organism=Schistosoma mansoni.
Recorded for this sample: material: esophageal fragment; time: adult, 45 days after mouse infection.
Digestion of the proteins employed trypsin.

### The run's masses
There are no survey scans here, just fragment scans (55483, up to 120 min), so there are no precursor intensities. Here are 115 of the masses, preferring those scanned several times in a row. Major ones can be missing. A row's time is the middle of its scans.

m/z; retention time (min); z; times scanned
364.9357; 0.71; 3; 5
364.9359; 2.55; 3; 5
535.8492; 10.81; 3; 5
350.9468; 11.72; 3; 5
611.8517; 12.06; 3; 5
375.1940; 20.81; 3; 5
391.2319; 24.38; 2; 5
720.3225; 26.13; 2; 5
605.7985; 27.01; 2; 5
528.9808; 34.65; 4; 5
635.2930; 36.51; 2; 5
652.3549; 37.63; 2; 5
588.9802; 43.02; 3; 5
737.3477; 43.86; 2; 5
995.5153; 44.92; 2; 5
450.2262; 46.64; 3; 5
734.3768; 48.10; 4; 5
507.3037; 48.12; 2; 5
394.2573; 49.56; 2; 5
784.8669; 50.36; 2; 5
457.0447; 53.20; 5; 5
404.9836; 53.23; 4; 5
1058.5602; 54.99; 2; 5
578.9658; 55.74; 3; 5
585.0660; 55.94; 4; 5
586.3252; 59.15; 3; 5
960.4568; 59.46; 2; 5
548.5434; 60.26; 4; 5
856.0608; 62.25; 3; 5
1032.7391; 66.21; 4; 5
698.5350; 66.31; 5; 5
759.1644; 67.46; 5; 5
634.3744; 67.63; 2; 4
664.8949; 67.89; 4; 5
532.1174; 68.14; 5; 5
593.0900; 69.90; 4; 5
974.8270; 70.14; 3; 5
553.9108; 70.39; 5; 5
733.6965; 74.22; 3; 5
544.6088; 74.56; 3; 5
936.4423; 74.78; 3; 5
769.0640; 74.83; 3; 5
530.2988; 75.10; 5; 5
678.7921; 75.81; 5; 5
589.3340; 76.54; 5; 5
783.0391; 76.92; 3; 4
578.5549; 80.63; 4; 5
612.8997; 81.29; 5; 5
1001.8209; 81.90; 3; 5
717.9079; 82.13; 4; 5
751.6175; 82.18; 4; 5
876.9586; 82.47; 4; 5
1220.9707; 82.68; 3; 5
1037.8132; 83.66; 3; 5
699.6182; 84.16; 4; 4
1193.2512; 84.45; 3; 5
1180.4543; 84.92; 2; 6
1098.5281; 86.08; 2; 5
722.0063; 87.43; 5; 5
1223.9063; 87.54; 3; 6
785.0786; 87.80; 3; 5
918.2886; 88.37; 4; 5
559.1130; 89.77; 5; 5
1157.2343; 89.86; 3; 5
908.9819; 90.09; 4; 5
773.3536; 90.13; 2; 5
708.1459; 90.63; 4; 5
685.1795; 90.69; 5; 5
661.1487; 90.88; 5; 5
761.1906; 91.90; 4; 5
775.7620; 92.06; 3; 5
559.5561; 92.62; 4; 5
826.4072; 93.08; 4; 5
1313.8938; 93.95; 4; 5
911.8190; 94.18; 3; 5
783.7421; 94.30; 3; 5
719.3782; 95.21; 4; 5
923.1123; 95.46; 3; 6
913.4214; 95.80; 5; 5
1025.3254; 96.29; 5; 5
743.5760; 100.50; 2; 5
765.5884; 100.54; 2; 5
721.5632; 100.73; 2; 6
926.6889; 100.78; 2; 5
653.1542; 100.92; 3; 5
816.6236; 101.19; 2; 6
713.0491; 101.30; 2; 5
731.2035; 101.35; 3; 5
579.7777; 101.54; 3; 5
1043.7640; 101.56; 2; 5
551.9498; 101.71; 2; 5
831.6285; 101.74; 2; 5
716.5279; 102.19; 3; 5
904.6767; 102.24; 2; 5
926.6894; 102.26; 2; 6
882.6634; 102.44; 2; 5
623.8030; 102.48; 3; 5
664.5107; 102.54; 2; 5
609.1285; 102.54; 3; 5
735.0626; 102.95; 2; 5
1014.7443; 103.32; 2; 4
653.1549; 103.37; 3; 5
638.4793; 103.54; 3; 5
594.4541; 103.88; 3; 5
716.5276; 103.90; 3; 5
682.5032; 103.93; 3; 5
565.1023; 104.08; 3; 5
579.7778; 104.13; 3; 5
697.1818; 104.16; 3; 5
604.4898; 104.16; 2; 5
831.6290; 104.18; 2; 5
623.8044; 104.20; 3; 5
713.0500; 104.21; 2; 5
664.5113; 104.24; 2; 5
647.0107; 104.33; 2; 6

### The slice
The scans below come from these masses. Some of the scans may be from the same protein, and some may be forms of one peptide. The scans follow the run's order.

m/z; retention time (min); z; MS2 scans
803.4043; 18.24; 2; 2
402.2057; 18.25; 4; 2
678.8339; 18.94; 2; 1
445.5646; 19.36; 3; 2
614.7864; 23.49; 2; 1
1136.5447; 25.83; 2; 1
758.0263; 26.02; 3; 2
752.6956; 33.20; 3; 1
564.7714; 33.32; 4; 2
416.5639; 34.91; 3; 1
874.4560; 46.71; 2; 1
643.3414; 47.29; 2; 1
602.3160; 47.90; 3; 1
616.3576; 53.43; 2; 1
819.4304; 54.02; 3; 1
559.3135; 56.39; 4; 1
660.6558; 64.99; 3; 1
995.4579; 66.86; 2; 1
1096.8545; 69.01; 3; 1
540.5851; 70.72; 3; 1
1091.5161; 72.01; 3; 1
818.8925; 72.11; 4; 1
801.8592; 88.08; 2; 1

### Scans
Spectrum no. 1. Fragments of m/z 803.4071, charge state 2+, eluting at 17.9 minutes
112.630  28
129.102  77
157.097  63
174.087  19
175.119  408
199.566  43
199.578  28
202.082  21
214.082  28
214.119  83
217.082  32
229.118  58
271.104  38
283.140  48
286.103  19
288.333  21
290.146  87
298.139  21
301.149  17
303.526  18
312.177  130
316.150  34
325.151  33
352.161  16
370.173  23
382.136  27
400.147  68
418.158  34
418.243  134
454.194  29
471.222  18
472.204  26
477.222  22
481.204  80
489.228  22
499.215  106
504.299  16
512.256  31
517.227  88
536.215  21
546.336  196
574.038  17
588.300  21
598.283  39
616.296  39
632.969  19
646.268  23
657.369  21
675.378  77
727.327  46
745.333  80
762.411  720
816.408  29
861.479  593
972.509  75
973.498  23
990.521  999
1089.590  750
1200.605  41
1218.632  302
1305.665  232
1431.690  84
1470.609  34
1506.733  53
Potential peptides:
1. VGGSSEVEVSEKKDR	99%
Source protein: Heat shock protein HSP60, putative (A0A3Q0KC41)
Peak identities: 990.521: y8, 1089.590: y9, 762.411: y6, 861.479: y7, 175.119: y1, 1218.632: y10, 1305.665: y11, 546.336: y4, 418.243: y3, 499.215: b6-H2O, 517.227: b6, 290.146: y2, 1431.690: b14, 214.119: b3, 745.333: b8, 129.102: a2, 675.378: y5, 972.509: y8-H2O, 157.097: b2, 229.118: int. EV, 1506.733: y14, 283.140: b4-H2O, 727.327: b8-H2O, 616.296: b7, 598.283: b7-H2O, 316.150: int. SEV, 217.082: int. SE, 370.173: b5-H2O, 973.498: y8-NH3, 489.228: a6, 298.139: int. SEV-H2O, 202.082: int. GGS, 588.300: a7, 657.369: y5-H2O, 301.149: b4

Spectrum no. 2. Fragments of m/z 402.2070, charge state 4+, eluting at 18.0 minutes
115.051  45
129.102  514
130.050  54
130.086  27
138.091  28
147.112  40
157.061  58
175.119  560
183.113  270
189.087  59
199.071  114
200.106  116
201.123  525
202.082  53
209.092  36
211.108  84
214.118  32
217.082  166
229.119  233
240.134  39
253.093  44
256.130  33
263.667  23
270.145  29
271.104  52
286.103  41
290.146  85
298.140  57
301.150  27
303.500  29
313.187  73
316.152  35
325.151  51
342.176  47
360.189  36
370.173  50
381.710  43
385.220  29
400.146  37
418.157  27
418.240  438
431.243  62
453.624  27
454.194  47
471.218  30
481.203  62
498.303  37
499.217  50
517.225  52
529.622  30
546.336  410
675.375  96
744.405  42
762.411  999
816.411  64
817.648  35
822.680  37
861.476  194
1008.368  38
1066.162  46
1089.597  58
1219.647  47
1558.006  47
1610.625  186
Same neutral mass as scan 1, in a different charge state and at about the same time. Recurring here: that scan's y1, y2, y3, y4, y5, y6, y7 and y9.
Potential peptides:
1. VGGSSEVEVSEKKDR	99%
Source protein: Heat shock protein HSP60, putative (A0A3Q0KC41)
Peak identities: 762.411: y6, 175.119: y1, 201.123: int. EV-CO, 129.102: a2, 418.240: y3, 546.336: y4, 229.119: int. EV, 861.476: y7, 217.082: int. SE, 199.071: int. SE-H2O, 675.375: y5, 290.146: y2, 211.108: int. EV-H2O, 431.243: y7++, 189.087: int. SE-CO, 1089.597: y9, 298.140: int. SEV-H2O, 202.082: int. GGS, 517.225: b6, 370.173: b5-H2O, 499.217: b6-H2O, 115.051: int. GG, 381.710: y6++, 744.405: y6-H2O, 316.152: int. SEV, 214.118: b3, 301.150: b4

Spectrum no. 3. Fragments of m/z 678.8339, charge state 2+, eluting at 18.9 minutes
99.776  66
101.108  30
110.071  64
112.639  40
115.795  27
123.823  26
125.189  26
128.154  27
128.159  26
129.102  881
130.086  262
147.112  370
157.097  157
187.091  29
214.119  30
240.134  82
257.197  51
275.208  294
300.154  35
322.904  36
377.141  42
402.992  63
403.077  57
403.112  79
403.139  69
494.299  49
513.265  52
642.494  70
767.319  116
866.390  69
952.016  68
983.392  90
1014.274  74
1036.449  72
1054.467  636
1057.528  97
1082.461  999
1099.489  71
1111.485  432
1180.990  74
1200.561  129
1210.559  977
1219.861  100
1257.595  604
Compared with scan 1, this peptide measures about 249.15 Da lighter. Shared peaks include scan 1's b2 and b3. Shifted by that mass: scan 1's y14 to 1257.595 (y12 here).
Potential peptides:
1. VGGSSEVEVSEKK, carrying a sodium ion in place of a proton (+21.982 Da) at an undetermined site	90%
Source protein: Heat shock protein HSP60, putative (A0A3Q0KC41)
Peak identities: 1082.461: b11, 1210.559: b12, 129.102: a2, 1054.467: a11, 1257.595: y12, 147.112: y1, 275.208: y2, 130.086: y1-NH3, 157.097: b2, 1200.561: y11, 767.319: b8, 866.390: b9, 257.197: y2-H2O, 214.119: b3, 101.108: Imm-K

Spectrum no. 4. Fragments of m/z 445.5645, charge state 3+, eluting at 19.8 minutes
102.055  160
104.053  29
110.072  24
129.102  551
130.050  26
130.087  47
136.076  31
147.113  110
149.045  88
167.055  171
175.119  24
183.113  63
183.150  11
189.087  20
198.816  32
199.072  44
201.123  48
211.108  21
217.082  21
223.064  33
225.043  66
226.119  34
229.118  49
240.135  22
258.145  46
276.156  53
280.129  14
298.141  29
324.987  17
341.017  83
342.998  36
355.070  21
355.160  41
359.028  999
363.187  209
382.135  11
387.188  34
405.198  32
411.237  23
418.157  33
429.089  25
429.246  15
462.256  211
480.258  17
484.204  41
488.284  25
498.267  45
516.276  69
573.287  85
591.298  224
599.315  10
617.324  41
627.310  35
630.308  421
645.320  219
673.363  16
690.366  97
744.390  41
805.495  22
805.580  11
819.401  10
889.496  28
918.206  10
Potential peptides:
1. KVGGSSEVEVSEK	99%
Source protein: Heat shock protein HSP60, putative (A0A3Q0KC41)
Peak identities: 129.102: y1-H2O, 591.298: y5, 645.320: b7, 462.256: y4, 363.187: y3, 102.055: Imm-E, 147.113: y1, 690.366: y6, 573.287: y5-H2O, 516.276: b6, 276.156: y2, 130.087: y1-NH3, 258.145: y2-H2O, 498.267: b6-H2O, 744.390: b8, 617.324: a7, 627.310: b7-H2O, 488.284: a6, 411.237: b5-H2O, 429.246: b5

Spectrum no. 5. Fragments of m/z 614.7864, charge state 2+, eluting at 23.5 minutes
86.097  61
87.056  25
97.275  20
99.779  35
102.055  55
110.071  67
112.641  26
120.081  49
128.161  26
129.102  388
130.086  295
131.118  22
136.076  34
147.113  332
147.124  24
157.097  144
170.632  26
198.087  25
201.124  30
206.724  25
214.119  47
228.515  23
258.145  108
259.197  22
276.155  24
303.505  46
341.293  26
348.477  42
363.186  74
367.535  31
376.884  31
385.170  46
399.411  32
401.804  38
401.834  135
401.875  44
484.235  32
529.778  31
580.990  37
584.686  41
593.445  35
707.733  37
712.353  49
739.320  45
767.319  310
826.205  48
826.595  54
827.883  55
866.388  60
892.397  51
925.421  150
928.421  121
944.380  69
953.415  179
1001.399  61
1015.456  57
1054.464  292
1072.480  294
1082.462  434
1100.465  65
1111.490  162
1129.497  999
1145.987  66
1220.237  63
Relative to scan 3, the neutral mass is about 128.10 Da lighter. Shared peaks include scan 3's b2, b3, b8, b9, b11 and y1. Shifted by that mass: scan 3's y11 to 1072.480 (y10 here), y12 to 1129.497 (y11 here).
Potential peptides:
1. VGGSSEVEVSEK with a sodium ion in place of a proton (+21.982 Da) (unlocalised)	90%
Source protein: Heat shock protein HSP60, putative (A0A3Q0KC41)
Peak identities: 1129.497: y11, 1082.462: b11, 129.102: a2, 147.113: y1, 767.319: b8, 130.086: y1-NH3, 1072.480: y10, 1054.464: y10-H2O, 953.415: b10, 1111.490: y11-H2O, 925.421: a10, 157.097: b2, 928.421: y8, 258.145: y2-H2O, 363.186: y3, 866.388: b9, 1015.456: y9, 102.055: Imm-E, 712.353: y6, 214.119: b3, 739.320: a8, 276.155: y2

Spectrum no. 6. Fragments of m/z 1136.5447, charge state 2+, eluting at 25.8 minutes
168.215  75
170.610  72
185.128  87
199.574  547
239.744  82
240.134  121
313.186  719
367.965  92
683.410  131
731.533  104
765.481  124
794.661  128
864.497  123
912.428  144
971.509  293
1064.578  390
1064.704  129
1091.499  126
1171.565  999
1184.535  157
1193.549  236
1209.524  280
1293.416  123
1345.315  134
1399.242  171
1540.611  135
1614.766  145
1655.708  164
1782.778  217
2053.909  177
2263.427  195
Potential peptides:
1. IAQIKEEM[+15.9949]EASNSEYEKEK	90%
Source protein: Heat shock protein HSP60, putative (A0A3Q0KC41)
Peak identities: 313.186: b3, 1184.535: y10, 912.428: y7, 683.410: b6, 185.128: b2

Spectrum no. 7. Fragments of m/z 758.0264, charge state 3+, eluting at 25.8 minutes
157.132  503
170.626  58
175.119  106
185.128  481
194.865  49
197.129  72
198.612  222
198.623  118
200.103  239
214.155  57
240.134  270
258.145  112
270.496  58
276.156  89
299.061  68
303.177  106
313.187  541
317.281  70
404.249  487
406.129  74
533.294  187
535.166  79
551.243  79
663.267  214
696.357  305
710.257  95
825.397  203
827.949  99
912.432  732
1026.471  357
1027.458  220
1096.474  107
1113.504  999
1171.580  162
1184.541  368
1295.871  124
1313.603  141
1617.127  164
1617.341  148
The same neutral mass as scan 6, in a different charge state and at about the same time. Recurring here: that scan's b2, b3, y7 and y10.
Potential peptides:
1. IAQIKEEM[+15.9949]EASNSEYEKEK	99%
Source protein: Heat shock protein HSP60, putative (A0A3Q0KC41)
Peak identities: 1113.504: y9, 912.432: y7, 313.187: b3, 157.132: a2, 404.249: y3, 185.128: b2, 1184.541: y10, 1026.471: y8, 696.357: y5, 200.103: int. AQ, 825.397: y6, 533.294: y4, 258.145: y2-H2O, 1096.474: y9-NH3, 276.156: y2, 535.166: int. EEM[+15.9949]E, 406.129: int. EEM[+15.9949]

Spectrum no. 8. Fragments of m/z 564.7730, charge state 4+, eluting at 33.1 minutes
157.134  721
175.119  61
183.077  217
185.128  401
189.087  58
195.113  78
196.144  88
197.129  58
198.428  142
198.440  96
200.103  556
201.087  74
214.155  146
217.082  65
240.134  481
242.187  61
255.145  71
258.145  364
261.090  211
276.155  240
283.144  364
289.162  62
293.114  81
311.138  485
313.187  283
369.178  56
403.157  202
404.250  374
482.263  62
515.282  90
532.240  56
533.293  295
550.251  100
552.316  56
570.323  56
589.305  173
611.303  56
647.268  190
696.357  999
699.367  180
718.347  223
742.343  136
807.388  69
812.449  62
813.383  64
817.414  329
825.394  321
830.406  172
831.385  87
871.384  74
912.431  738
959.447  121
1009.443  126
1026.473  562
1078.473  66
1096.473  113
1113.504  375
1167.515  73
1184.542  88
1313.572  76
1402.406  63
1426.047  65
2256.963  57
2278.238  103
Compared with scan 7, this peptide measures about 15.99 Da lighter. Shared peaks include that scan's y3, y4, y5, y6, y7, y8, y9 and y10.
Potential peptides:
1. IAQIKEEMEASNSEYEKEK	99%
Source protein: Heat shock protein HSP60, putative (A0A3Q0KC41)
Peak identities: 696.357: y5, 912.431: y7, 157.134: a2, 1026.473: y8, 200.103: int. AQ, 185.128: b2, 1113.504: y9, 404.250: y3, 258.145: y2-H2O, 825.394: y6, 533.293: y4, 313.187: b3, 276.155: y2, 183.077: int. EA-H2O, 261.090: int. EM, 1009.443: y8-NH3, 1096.473: y9-NH3, 550.251: int. EYEK, 515.282: y4-H2O, 1184.542: y10, 293.114: int. EY, 201.087: int. EA, 1167.515: y10-NH3, 807.388: y6-H2O, 217.082: int. SE, 812.449: b7, 242.187: int. IK, 189.087: int. SE-CO

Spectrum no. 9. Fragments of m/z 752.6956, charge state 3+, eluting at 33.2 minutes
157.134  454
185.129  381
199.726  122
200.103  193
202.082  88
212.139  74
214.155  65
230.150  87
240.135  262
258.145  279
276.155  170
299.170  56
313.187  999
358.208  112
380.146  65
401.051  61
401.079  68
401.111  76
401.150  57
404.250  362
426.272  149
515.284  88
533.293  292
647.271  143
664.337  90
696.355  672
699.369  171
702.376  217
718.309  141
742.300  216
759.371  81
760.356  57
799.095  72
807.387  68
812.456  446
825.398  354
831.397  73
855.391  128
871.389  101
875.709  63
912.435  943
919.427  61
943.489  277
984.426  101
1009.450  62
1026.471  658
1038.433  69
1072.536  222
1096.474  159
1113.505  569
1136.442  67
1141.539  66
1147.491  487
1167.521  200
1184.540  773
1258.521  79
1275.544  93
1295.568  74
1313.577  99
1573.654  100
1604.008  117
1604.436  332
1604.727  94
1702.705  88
The same neutral mass as scan 8, in a different charge state and at about the same time. Shared peaks include that scan's y3, y4, y5, y6, y7, y8, y9 and y10.
Potential peptides:
1. IAQIKEEMEASNSEYEKEK	99%
Source protein: Heat shock protein HSP60, putative (A0A3Q0KC41)
Peak identities: 313.187: b3, 912.435: y7, 1184.540: y10, 696.355: y5, 1026.471: y8, 1113.505: y9, 157.134: a2, 812.456: b7, 185.129: b2, 404.250: y3, 825.398: y6, 533.293: y4, 258.145: y2-H2O, 943.489: b8, 1072.536: b9, 1167.521: y10-NH3, 200.103: int. AQ, 276.155: y2, 1096.474: y9-NH3, 426.272: b4, 1573.654: y13, 1313.577: y11, 515.284: y4-H2O, 1702.705: y14, 202.082: int. SN, 1295.568: y11-H2O, 807.387: y6-H2O, 380.146: int. SEY, 1009.450: y8-NH3
Further peaks fit a co-eluting peptide: TKQYEIC[+57.0215]C[+57.0215]QFK (2+, m/z 752.85): 230.150: b2, 358.208: b3, 742.300: y5, 984.426: y7, 1147.491: y8, 1275.544: y9

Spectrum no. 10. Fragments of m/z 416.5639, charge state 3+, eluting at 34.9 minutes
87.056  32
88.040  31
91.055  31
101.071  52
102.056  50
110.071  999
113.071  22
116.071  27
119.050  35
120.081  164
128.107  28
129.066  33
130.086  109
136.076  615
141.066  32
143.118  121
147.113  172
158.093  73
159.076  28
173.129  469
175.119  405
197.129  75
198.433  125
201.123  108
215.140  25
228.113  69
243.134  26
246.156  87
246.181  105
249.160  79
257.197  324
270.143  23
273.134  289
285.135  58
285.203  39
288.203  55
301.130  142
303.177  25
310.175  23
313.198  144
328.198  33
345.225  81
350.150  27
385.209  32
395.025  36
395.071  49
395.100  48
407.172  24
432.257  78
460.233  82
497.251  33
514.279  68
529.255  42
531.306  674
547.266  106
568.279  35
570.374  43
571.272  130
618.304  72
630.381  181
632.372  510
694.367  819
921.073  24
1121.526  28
Potential peptides:
1. RGVM[+15.9949]SAVDAVVK	99%
Source protein: Heat shock protein HSP60, putative (A0A3Q0KC41)
Peak identities: 173.129: y3++, 630.381: y6, 147.113: y1, 313.198: b3, 130.086: y1-NH3, 547.266: b5, 246.181: y2, 460.233: b4, 618.304: b6, 529.255: b5-H2O, 285.203: a3, 385.209: int. VDAV, 88.040: Imm-D

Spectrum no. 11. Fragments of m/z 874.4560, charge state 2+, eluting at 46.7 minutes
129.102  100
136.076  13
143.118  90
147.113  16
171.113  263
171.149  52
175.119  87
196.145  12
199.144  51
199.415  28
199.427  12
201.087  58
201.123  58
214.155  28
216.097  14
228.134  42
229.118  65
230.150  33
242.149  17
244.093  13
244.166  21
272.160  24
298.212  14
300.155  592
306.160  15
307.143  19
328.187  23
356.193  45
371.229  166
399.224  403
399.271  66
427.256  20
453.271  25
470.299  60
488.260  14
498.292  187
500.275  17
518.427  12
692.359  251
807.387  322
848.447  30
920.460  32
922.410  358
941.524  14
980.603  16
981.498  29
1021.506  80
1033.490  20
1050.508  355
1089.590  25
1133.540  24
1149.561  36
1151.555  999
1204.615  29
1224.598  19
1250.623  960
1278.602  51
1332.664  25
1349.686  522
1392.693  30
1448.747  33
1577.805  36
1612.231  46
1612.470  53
Potential peptides:
1. VAEVVVTKDDC[+57.0215]LLMR	99%
Source protein: Heat shock protein HSP60, putative (A0A3Q0KC41)
Peak identities: 1151.555: y9, 1250.623: y10, 300.155: b3, 1349.686: y11, 399.224: b4, 922.410: y7, 1050.508: y8, 807.387: y6, 171.113: b2, 692.359: y5, 498.292: b5, 371.229: a4, 143.118: a2, 175.119: y1, 229.118: int. EV, 470.299: a5, 201.087: int. AE, 201.123: int. VT, 171.149: int. VV-CO, 199.144: int. VV, 1577.805: y13, 1448.747: y12, 230.150: int. TK, 1332.664: y11-NH3, 272.160: a3, 1133.540: y9-H2O, 328.187: int. EVV, 427.256: int. EVVV, 1033.490: y8-NH3, 306.160: y2, 941.524: b9, 298.212: int. VVV

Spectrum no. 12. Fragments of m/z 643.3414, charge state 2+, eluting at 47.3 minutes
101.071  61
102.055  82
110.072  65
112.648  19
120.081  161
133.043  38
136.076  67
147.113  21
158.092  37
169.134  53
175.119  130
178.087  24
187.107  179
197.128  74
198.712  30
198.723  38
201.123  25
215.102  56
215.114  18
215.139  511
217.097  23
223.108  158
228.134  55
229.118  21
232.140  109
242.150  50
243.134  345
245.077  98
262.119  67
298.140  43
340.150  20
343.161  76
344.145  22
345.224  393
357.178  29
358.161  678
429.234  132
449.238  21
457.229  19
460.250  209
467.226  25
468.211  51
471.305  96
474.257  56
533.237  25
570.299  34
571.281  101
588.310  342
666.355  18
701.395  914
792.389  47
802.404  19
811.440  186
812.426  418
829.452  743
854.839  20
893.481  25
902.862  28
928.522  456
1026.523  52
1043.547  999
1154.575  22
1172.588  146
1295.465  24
Potential peptides:
1. LEDVQLQDLGR	99%
Source protein: Heat shock protein HSP60, putative (A0A3Q0KC41)
Peak identities: 1043.547: y9, 701.395: y6, 829.452: y7, 358.161: b3, 215.139: a2, 928.522: y8, 812.426: y7-NH3, 345.224: y3, 243.134: b2, 588.310: y5, 460.250: y4, 811.440: y7-H2O, 187.107: int. DV-CO, 1172.588: y10, 429.234: a4, 175.119: y1, 232.140: y2, 571.281: y5-NH3, 245.077: int. ED, 102.055: Imm-E, 343.161: int. DVQ, 101.071: Imm-Q, 215.102: int. DV, 228.134: int. VQ, 1026.523: y9-NH3, 242.150: int. QL, 158.092: y1-NH3, 570.299: y5-H2O, 357.178: int. LQD, 201.123: int. DL-CO, 344.145: int. EDV, 1154.575: y10-H2O, 229.118: int. DL, 340.150: b3-H2O, 457.229: b4, 215.114: y2-NH3

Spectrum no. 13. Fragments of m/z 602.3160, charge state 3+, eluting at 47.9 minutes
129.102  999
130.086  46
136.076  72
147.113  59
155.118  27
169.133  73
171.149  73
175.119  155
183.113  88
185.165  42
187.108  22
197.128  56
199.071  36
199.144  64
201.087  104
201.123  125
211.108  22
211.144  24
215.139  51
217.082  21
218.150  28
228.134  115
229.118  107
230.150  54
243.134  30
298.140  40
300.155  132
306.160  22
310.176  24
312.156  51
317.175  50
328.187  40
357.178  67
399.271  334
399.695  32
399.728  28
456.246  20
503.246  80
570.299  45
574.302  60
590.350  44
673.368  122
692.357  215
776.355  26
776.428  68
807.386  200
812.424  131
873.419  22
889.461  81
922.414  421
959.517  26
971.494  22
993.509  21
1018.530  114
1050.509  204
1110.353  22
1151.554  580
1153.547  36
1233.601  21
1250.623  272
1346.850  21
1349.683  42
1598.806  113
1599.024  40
Compared with scan 11, this peptide measures about 57.03 Da heavier. Shared peaks include scan 11's y2, y5, y6, y7, y8, y9, y10 and y11. Moved by the same mass: scan 11's b3 to 357.178, b4 to 456.246.
Potential peptides:
1. [+57.0215]-VAEVVVTKDDC[+57.0215]LLMR	65%
Source protein: Heat shock protein HSP60, putative (A0A3Q0KC41), if the peptide is right
Peak identities: 129.102: a1, 1151.554: y9, 922.414: y7, 1250.623: y10, 692.357: y5, 1050.509: y8, 807.386: y6, 175.119: y1, 300.155: int. AEV, 201.123: int. VT, 228.134: b2, 229.118: int. EV, 201.087: int. AE, 183.113: int. VT-H2O, 171.149: int. VV-CO, 357.178: b3, 199.144: int. VV, 230.150: int. TK, 1349.683: y11, 328.187: int. EVV, 310.176: int. EVV-H2O, 306.160: y2, 211.108: int. EV-H2O, 1233.601: y10-NH3, 456.246: b4

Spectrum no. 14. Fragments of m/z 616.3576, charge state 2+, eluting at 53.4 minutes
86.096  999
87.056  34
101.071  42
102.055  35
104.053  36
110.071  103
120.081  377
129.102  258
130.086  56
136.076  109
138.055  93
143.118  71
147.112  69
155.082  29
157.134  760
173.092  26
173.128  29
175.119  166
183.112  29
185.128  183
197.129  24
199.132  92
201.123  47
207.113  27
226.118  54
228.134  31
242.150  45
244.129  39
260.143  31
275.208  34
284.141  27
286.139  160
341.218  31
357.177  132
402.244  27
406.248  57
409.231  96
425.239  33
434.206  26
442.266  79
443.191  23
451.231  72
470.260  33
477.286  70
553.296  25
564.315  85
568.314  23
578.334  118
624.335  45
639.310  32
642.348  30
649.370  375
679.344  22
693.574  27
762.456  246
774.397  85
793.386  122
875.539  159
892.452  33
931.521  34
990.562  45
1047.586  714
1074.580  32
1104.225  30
Potential peptides:
1. AIGDLIATAMKK	99%
Source protein: Heat shock protein HSP60, putative (A0A3Q0KC41)
Peak identities: 86.096: Imm-L/I, 157.134: a2, 1047.586: y10, 649.370: y6, 129.102: y1-H2O, 762.456: y7, 185.128: b2, 286.139: int. IGD, 875.539: y8, 357.177: b4, 578.334: y5, 442.266: a5, 477.286: y4, 147.112: y1, 406.248: y3, 130.086: y1-NH3, 226.118: int. ATA-H2O, 990.562: y9, 242.150: b3, 244.129: int. ATA, 104.053: Imm-M, 275.208: y2, 470.260: b5, 260.143: int. MK, 155.082: int. AT-H2O, 173.092: int. AT

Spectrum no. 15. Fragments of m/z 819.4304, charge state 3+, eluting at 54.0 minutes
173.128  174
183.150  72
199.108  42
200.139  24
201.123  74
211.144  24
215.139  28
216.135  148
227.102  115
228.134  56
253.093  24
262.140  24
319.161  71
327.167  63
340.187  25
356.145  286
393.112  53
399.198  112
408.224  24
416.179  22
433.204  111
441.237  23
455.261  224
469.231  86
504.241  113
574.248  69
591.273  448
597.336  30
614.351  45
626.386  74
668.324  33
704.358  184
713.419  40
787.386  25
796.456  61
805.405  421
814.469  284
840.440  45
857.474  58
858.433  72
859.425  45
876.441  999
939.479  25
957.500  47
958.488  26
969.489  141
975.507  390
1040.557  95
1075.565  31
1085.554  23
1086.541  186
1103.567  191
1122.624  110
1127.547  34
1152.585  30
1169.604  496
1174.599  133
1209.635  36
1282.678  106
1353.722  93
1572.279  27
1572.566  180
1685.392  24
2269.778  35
Potential peptides:
1. SLSKPISTPEEIAQVATISANGDK	90%
Source protein: Heat shock protein HSP60, putative (A0A3Q0KC41)
Peak identities: 876.441: y9, 1169.604: b11, 591.273: y6, 805.405: y8, 975.507: y10, 356.145: int. PEE, 814.469: b8, 1103.567: y11, 1086.541: y11-NH3, 704.358: y7, 173.128: a2, 216.135: int. SK, 1174.599: y12, 227.102: int. PE, 504.241: y5, 433.204: y4, 1282.678: b12, 1040.557: b10, 1353.722: b13, 469.231: int. PEEI, 201.123: b2, 626.386: b6, 858.433: y9-H2O, 183.150: int. PI-CO, 319.161: y3, 574.248: y6-NH3, 796.456: b8-H2O, 228.134: int. QV, 957.500: y10-H2O, 199.108: int. TP, 713.419: b7, 668.324: int. PEEIAQ, 1152.585: b11-NH3, 215.139: int. TI, 958.488: y10-NH3, 787.386: y8-H2O, 200.139: int. QV-CO, 262.140: y2, 211.144: int. PI, 1085.554: y11-H2O, 416.179: y4-NH3

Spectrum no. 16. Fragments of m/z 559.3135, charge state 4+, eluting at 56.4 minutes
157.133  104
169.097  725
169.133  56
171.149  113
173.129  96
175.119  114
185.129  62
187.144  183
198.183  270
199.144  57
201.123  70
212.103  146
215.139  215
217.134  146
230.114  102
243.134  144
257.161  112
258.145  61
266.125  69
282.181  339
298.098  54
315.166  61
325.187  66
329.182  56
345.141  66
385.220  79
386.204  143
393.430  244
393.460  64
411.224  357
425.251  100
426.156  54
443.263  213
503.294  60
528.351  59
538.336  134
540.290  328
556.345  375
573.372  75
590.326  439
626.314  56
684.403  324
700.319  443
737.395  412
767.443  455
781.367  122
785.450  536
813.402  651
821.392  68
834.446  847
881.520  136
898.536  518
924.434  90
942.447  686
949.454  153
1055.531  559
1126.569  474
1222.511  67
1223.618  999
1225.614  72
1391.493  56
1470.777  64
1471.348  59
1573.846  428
Potential peptides:
1. KINSIQTLLPALELC[+57.0215]HQQK	99%
Source protein: Heat shock protein HSP60, putative (A0A3Q0KC41)
Peak identities: 1223.618: y10, 169.097: int. PA, 942.447: y7, 813.402: y6, 1055.531: y8, 785.450: b7, 898.536: b8, 1126.569: y9, 767.443: b7-H2O, 700.319: y5, 556.345: b5, 411.224: int. PALE, 282.181: int. LPA, 540.290: y4, 684.403: b6, 215.139: int. TL, 443.263: b4, 187.144: int. TL-CO, 212.103: int. QT-H2O, 243.134: int. LE, 386.204: y3-NH3, 538.336: b5-H2O, 257.161: y2-H2O, 157.133: int. AL-CO, 230.114: int. QT, 425.251: b4-H2O, 173.129: int. SI-CO, 924.434: y7-H2O, 385.220: y3-H2O, 201.123: int. SI, 266.125: int. HQ, 185.129: int. AL, 315.166: int. INS, 258.145: y2-NH3, 528.351: a5, 329.182: int. SIQ, 298.098: int. C[+57.0215]H, 426.156: int. C[+57.0215]HQ

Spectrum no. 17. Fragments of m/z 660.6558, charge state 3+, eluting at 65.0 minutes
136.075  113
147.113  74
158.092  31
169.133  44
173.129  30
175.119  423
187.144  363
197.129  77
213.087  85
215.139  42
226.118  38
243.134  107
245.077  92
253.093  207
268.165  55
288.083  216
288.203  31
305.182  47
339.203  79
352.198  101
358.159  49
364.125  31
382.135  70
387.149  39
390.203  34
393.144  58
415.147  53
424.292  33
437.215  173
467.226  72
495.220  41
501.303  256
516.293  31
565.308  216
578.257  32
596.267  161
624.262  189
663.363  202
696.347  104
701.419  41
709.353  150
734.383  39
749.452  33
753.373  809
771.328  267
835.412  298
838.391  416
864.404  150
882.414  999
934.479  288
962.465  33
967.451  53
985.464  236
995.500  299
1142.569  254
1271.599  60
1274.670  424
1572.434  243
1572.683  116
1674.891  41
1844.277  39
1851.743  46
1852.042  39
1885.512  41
Potential peptides:
1. TLHDELEFIEGMKFDR	99%
Source protein: Heat shock protein HSP60, putative (A0A3Q0KC41)
Peak identities: 882.414: y7, 753.373: y6, 175.119: y1, 838.391: b7, 187.144: a2, 995.500: y8, 1142.569: y9, 985.464: b8, 565.308: y4, 253.093: int. HD, 437.215: y3, 596.267: b5, 709.353: b6, 864.404: y7-H2O, 243.134: int. EL, 696.347: y5, 352.198: b3, 245.077: int. DE, 197.129: b2-H2O, 467.226: b4, 382.135: int. HDE, 1271.599: y10, 967.451: b8-H2O, 358.159: int. DEL, 215.139: b2, 495.220: int. LHDE, 390.203: int. LEF, 578.257: b5-H2O, 158.092: y1-NH3, 364.125: int. HDE-H2O
Further peaks fit a co-eluting peptide: IPQLPTVPDSDLSIPVASK (3+, m/z 659.70): 147.113: y1, 305.182: y3, 339.203: b3, 501.303: y5, 701.419: y7, 749.452: b7

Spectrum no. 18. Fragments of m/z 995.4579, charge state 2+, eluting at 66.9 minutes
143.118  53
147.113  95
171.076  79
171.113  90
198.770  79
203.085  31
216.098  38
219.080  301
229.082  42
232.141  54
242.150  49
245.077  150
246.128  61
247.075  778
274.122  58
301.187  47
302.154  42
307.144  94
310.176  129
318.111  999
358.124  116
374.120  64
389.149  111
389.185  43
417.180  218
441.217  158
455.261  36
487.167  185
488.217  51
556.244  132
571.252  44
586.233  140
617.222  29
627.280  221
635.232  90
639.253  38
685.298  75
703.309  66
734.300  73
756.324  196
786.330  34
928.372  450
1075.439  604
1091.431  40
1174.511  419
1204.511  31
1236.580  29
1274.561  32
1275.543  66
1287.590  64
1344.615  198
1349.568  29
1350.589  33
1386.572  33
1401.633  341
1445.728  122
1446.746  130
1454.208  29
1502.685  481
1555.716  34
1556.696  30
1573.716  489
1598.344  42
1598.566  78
Potential peptides:
1. DMAVATGGIVFGDEADMYK	90%
Source protein: Heat shock protein HSP60, putative (A0A3Q0KC41)
Peak identities: 318.111: b3, 247.075: b2, 1075.439: y9, 1573.716: y15, 1502.685: y14, 928.372: y8, 1174.511: y10, 1401.633: y13, 219.080: a2, 627.280: y5, 417.180: b4, 1344.615: y12, 756.324: y6, 441.217: y3, 245.077: int. DE, 556.244: y4, 310.176: y2, 147.113: y1, 171.113: int. AV, 685.298: b8-H2O, 703.309: b8, 1287.590: y11, 143.118: int. AV-CO, 488.217: b5, 242.150: int. AVA, 571.252: b6-H2O, 389.185: a4, 302.154: int. MAV, 216.098: int. TGG, 1555.716: y15-H2O, 203.085: int. MA, 1556.696: y15-NH3

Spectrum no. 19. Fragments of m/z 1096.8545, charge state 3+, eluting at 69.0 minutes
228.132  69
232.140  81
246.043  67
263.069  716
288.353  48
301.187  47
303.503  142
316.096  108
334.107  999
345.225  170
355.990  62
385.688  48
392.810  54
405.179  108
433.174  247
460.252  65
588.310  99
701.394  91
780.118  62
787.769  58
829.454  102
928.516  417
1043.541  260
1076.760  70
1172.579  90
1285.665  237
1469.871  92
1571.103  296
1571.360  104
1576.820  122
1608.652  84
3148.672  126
Compared with scan 12, the neutral mass is about 2002.87 Da heavier. Recurring here: that scan's y3, y4, y5, y6, y7, y8, y9 and y10.
Potential peptides:
1. DM[+15.9949]AVATGGIVFGDEADM[+15.9949]YKLEDVQLQDLGR	90%
Source protein: Heat shock protein HSP60, putative (A0A3Q0KC41)
Peak identities: 334.107: b3, 263.069: b2, 928.516: y8, 1043.541: y9, 433.174: b4, 1285.665: y11, 345.225: y3, 1576.820: y13, 316.096: b3-H2O, 405.179: a4, 829.454: y7, 588.310: y5, 701.394: y6, 1172.579: y10, 232.140: y2, 228.132: int. VQ, 460.252: y4

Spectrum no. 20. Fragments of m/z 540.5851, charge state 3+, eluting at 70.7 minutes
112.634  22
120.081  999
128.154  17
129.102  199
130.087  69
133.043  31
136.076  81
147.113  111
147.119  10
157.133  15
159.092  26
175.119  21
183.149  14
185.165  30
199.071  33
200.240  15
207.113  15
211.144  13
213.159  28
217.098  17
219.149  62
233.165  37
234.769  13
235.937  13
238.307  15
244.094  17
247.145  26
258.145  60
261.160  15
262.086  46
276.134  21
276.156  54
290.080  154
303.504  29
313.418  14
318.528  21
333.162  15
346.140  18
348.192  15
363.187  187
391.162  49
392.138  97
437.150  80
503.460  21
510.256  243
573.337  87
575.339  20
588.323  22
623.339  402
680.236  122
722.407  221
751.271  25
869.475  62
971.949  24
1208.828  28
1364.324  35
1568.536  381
Potential peptides:
1. C[+57.0215]EFQDAFVLFSEK	99%
Source protein: Heat shock protein HSP60, putative (A0A3Q0KC41)
Peak identities: 120.081: Imm-F, 623.339: y5, 510.256: y4, 722.407: y6, 129.102: y1-H2O, 363.187: y3, 290.080: b2, 680.236: b5, 147.113: y1, 437.150: b3, 130.087: y1-NH3, 219.149: int. FV-CO, 869.475: y7, 258.145: y2-H2O, 276.156: y2, 391.162: int. FQD, 262.086: a2, 233.165: int. LF-CO, 133.043: a1, 185.165: int. VL-CO, 213.159: int. VL, 247.145: int. FV, 751.271: b6, 276.134: int. FQ, 244.094: int. QD, 261.160: int. LF, 348.192: int. LFS

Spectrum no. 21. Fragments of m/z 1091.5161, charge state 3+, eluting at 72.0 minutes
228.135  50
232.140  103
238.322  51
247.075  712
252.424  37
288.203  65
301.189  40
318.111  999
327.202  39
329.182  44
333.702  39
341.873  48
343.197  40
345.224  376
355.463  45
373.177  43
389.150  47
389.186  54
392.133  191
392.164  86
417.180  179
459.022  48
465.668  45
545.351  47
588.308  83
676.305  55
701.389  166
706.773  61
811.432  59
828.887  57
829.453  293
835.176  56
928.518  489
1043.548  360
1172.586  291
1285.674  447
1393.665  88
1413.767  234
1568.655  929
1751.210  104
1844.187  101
Compared with scan 19, the neutral mass is about 16.02 Da lighter. Recurring here: scan 19's y3, y5, y6, y7, y8, y9, y10 and y11.
Potential peptides:
1. DMAVATGGIVFGDEADM[+15.9949]YKLEDVQLQDLGR	90%
Source protein: Heat shock protein HSP60, putative (A0A3Q0KC41)
Peak identities: 318.111: b3, 247.075: b2, 928.518: y8, 1285.674: y11, 345.224: y3, 1043.548: y9, 829.453: y7, 1172.586: y10, 1413.767: y12, 417.180: b4, 701.389: y6, 232.140: y2, 588.308: y5, 389.186: a4, 228.135: int. VQ, 329.182: int. VATG, 343.197: int. AVAT, 327.202: int. GGIV

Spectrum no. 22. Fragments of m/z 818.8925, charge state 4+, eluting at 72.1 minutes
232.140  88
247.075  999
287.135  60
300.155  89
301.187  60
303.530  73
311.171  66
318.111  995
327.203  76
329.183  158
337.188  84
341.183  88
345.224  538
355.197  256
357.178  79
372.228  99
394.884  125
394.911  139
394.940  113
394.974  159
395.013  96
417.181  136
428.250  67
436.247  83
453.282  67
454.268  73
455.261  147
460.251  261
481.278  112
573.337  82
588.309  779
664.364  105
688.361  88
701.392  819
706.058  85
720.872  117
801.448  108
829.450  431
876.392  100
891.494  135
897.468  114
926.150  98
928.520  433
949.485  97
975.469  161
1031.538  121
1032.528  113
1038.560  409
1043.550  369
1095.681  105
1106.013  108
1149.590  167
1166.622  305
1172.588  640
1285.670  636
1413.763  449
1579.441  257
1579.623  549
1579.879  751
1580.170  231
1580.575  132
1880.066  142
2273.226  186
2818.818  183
The same neutral mass as scan 21, in a different charge state and at about the same time. The peaks in common include that scan's y5, y6, y7, y8, y9, y10, y11 and y12.
Potential peptides:
1. DMAVATGGIVFGDEADM[+15.9949]YKLEDVQLQDLGR	99%
Source protein: Heat shock protein HSP60, putative (A0A3Q0KC41)
Peak identities: 247.075: b2, 318.111: b3, 701.392: y6, 588.309: y5, 1172.588: y10, 1285.670: y11, 345.224: y3, 1413.763: y12, 928.520: y8, 829.450: y7, 1043.550: y9, 460.251: y4, 329.183: int. VATG, 417.181: b4, 1106.013: y19++, 232.140: y2, 357.178: int. LQD, 327.203: int. GGIV, 287.135: int. ATGG
Further peaks fit a co-eluting peptide: SALTVQFVQGIFAEK (2+, m/z 819.45): 664.364: y6, 891.494: y8, 1038.560: y9, 1166.622: y10

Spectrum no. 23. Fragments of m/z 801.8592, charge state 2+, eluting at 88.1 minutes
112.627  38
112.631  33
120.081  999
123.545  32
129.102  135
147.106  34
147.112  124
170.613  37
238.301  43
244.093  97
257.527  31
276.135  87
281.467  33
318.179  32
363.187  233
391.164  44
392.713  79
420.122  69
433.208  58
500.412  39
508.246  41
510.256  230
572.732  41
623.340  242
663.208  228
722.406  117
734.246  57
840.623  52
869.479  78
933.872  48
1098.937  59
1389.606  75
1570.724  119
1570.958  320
Against scan 20, this peptide measures about 17.03 Da lighter. Shared peaks include scan 20's y1, y3, y4, y5, y6 and y7. Shifted by that mass: that scan's b3 to 420.122, b5 to 663.208, b6 to 734.246.
Potential peptides:
1. C[+39.9949]EFQDAFVLFSEK	70%
Source protein: Heat shock protein HSP60, putative (A0A3Q0KC41), if the peptide is right
Peak identities: 120.081: Imm-F, 623.340: y5, 363.187: y3, 510.256: y4, 663.208: b5, 129.102: y1-H2O, 147.112: y1, 722.406: y6, 244.093: int. QD, 276.135: int. FQ, 869.479: y7, 420.122: b3, 433.208: int. DAFV, 734.246: b6, 391.164: int. FQD, 318.179: int. AFV

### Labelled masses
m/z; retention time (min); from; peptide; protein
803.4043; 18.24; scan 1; VGGSSEVEVSEKKDR; Heat shock protein HSP60, putative (A0A3Q0KC41)
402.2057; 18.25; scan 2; VGGSSEVEVSEKKDR; Heat shock protein HSP60, putative (A0A3Q0KC41)
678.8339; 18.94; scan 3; VGGSSEVEVSEKK and a sodium ion in place of a proton (+21.982 Da), position not fixed by the fragments; Heat shock protein HSP60, putative (A0A3Q0KC41)
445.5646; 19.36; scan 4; KVGGSSEVEVSEK; Heat shock protein HSP60, putative (A0A3Q0KC41)
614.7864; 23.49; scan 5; VGGSSEVEVSEK + a sodium ion in place of a proton (+21.982 Da) (site open); Heat shock protein HSP60, putative (A0A3Q0KC41)
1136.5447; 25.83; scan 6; IAQIKEEM[+15.9949]EASNSEYEKEK; Heat shock protein HSP60, putative (A0A3Q0KC41)
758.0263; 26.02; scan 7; IAQIKEEM[+15.9949]EASNSEYEKEK; Heat shock protein HSP60, putative (A0A3Q0KC41)
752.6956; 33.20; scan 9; IAQIKEEMEASNSEYEKEK; Heat shock protein HSP60, putative (A0A3Q0KC41)
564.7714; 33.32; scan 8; IAQIKEEMEASNSEYEKEK; Heat shock protein HSP60, putative (A0A3Q0KC41)
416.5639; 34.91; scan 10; RGVM[+15.9949]SAVDAVVK; Heat shock protein HSP60, putative (A0A3Q0KC41)
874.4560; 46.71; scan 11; VAEVVVTKDDC[+57.0215]LLMR; Heat shock protein HSP60, putative (A0A3Q0KC41)
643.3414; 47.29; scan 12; LEDVQLQDLGR; Heat shock protein HSP60, putative (A0A3Q0KC41)
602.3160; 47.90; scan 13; [+57.0215]-VAEVVVTKDDC[+57.0215]LLMR (uncertain); Heat shock protein HSP60, putative (A0A3Q0KC41), if the peptide is right
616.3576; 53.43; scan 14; AIGDLIATAMKK; Heat shock protein HSP60, putative (A0A3Q0KC41)
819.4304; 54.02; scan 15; SLSKPISTPEEIAQVATISANGDK; Heat shock protein HSP60, putative (A0A3Q0KC41)
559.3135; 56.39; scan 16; KINSIQTLLPALELC[+57.0215]HQQK; Heat shock protein HSP60, putative (A0A3Q0KC41)
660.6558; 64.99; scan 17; TLHDELEFIEGMKFDR; Heat shock protein HSP60, putative (A0A3Q0KC41)
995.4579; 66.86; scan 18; DMAVATGGIVFGDEADMYK; Heat shock protein HSP60, putative (A0A3Q0KC41)
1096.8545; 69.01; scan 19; DM[+15.9949]AVATGGIVFGDEADM[+15.9949]YKLEDVQLQDLGR; Heat shock protein HSP60, putative (A0A3Q0KC41)
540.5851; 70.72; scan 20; C[+57.0215]EFQDAFVLFSEK; Heat shock protein HSP60, putative (A0A3Q0KC41)
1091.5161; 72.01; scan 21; DMAVATGGIVFGDEADM[+15.9949]YKLEDVQLQDLGR; Heat shock protein HSP60, putative (A0A3Q0KC41)
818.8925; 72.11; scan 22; DMAVATGGIVFGDEADM[+15.9949]YKLEDVQLQDLGR; Heat shock protein HSP60, putative (A0A3Q0KC41)
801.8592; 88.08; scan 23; C[+39.9949]EFQDAFVLFSEK (uncertain); Heat shock protein HSP60, putative (A0A3Q0KC41), if the peptide is right

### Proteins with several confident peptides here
- Scans 1, 2, 3, 4, 5, 6, 7, 8, 9, 10, 11, 12, 14, 15, 16, 17, 18, 19, 20, 21 and 22: 15 peptides of Heat shock protein HSP60, putative (A0A3Q0KC41). These scans cover residues 140-151, 155-190, 204-219, 235-266, 313-357, 369-387 and 403-418 of its 572 residues. Scans 13 and 23 may belong here too.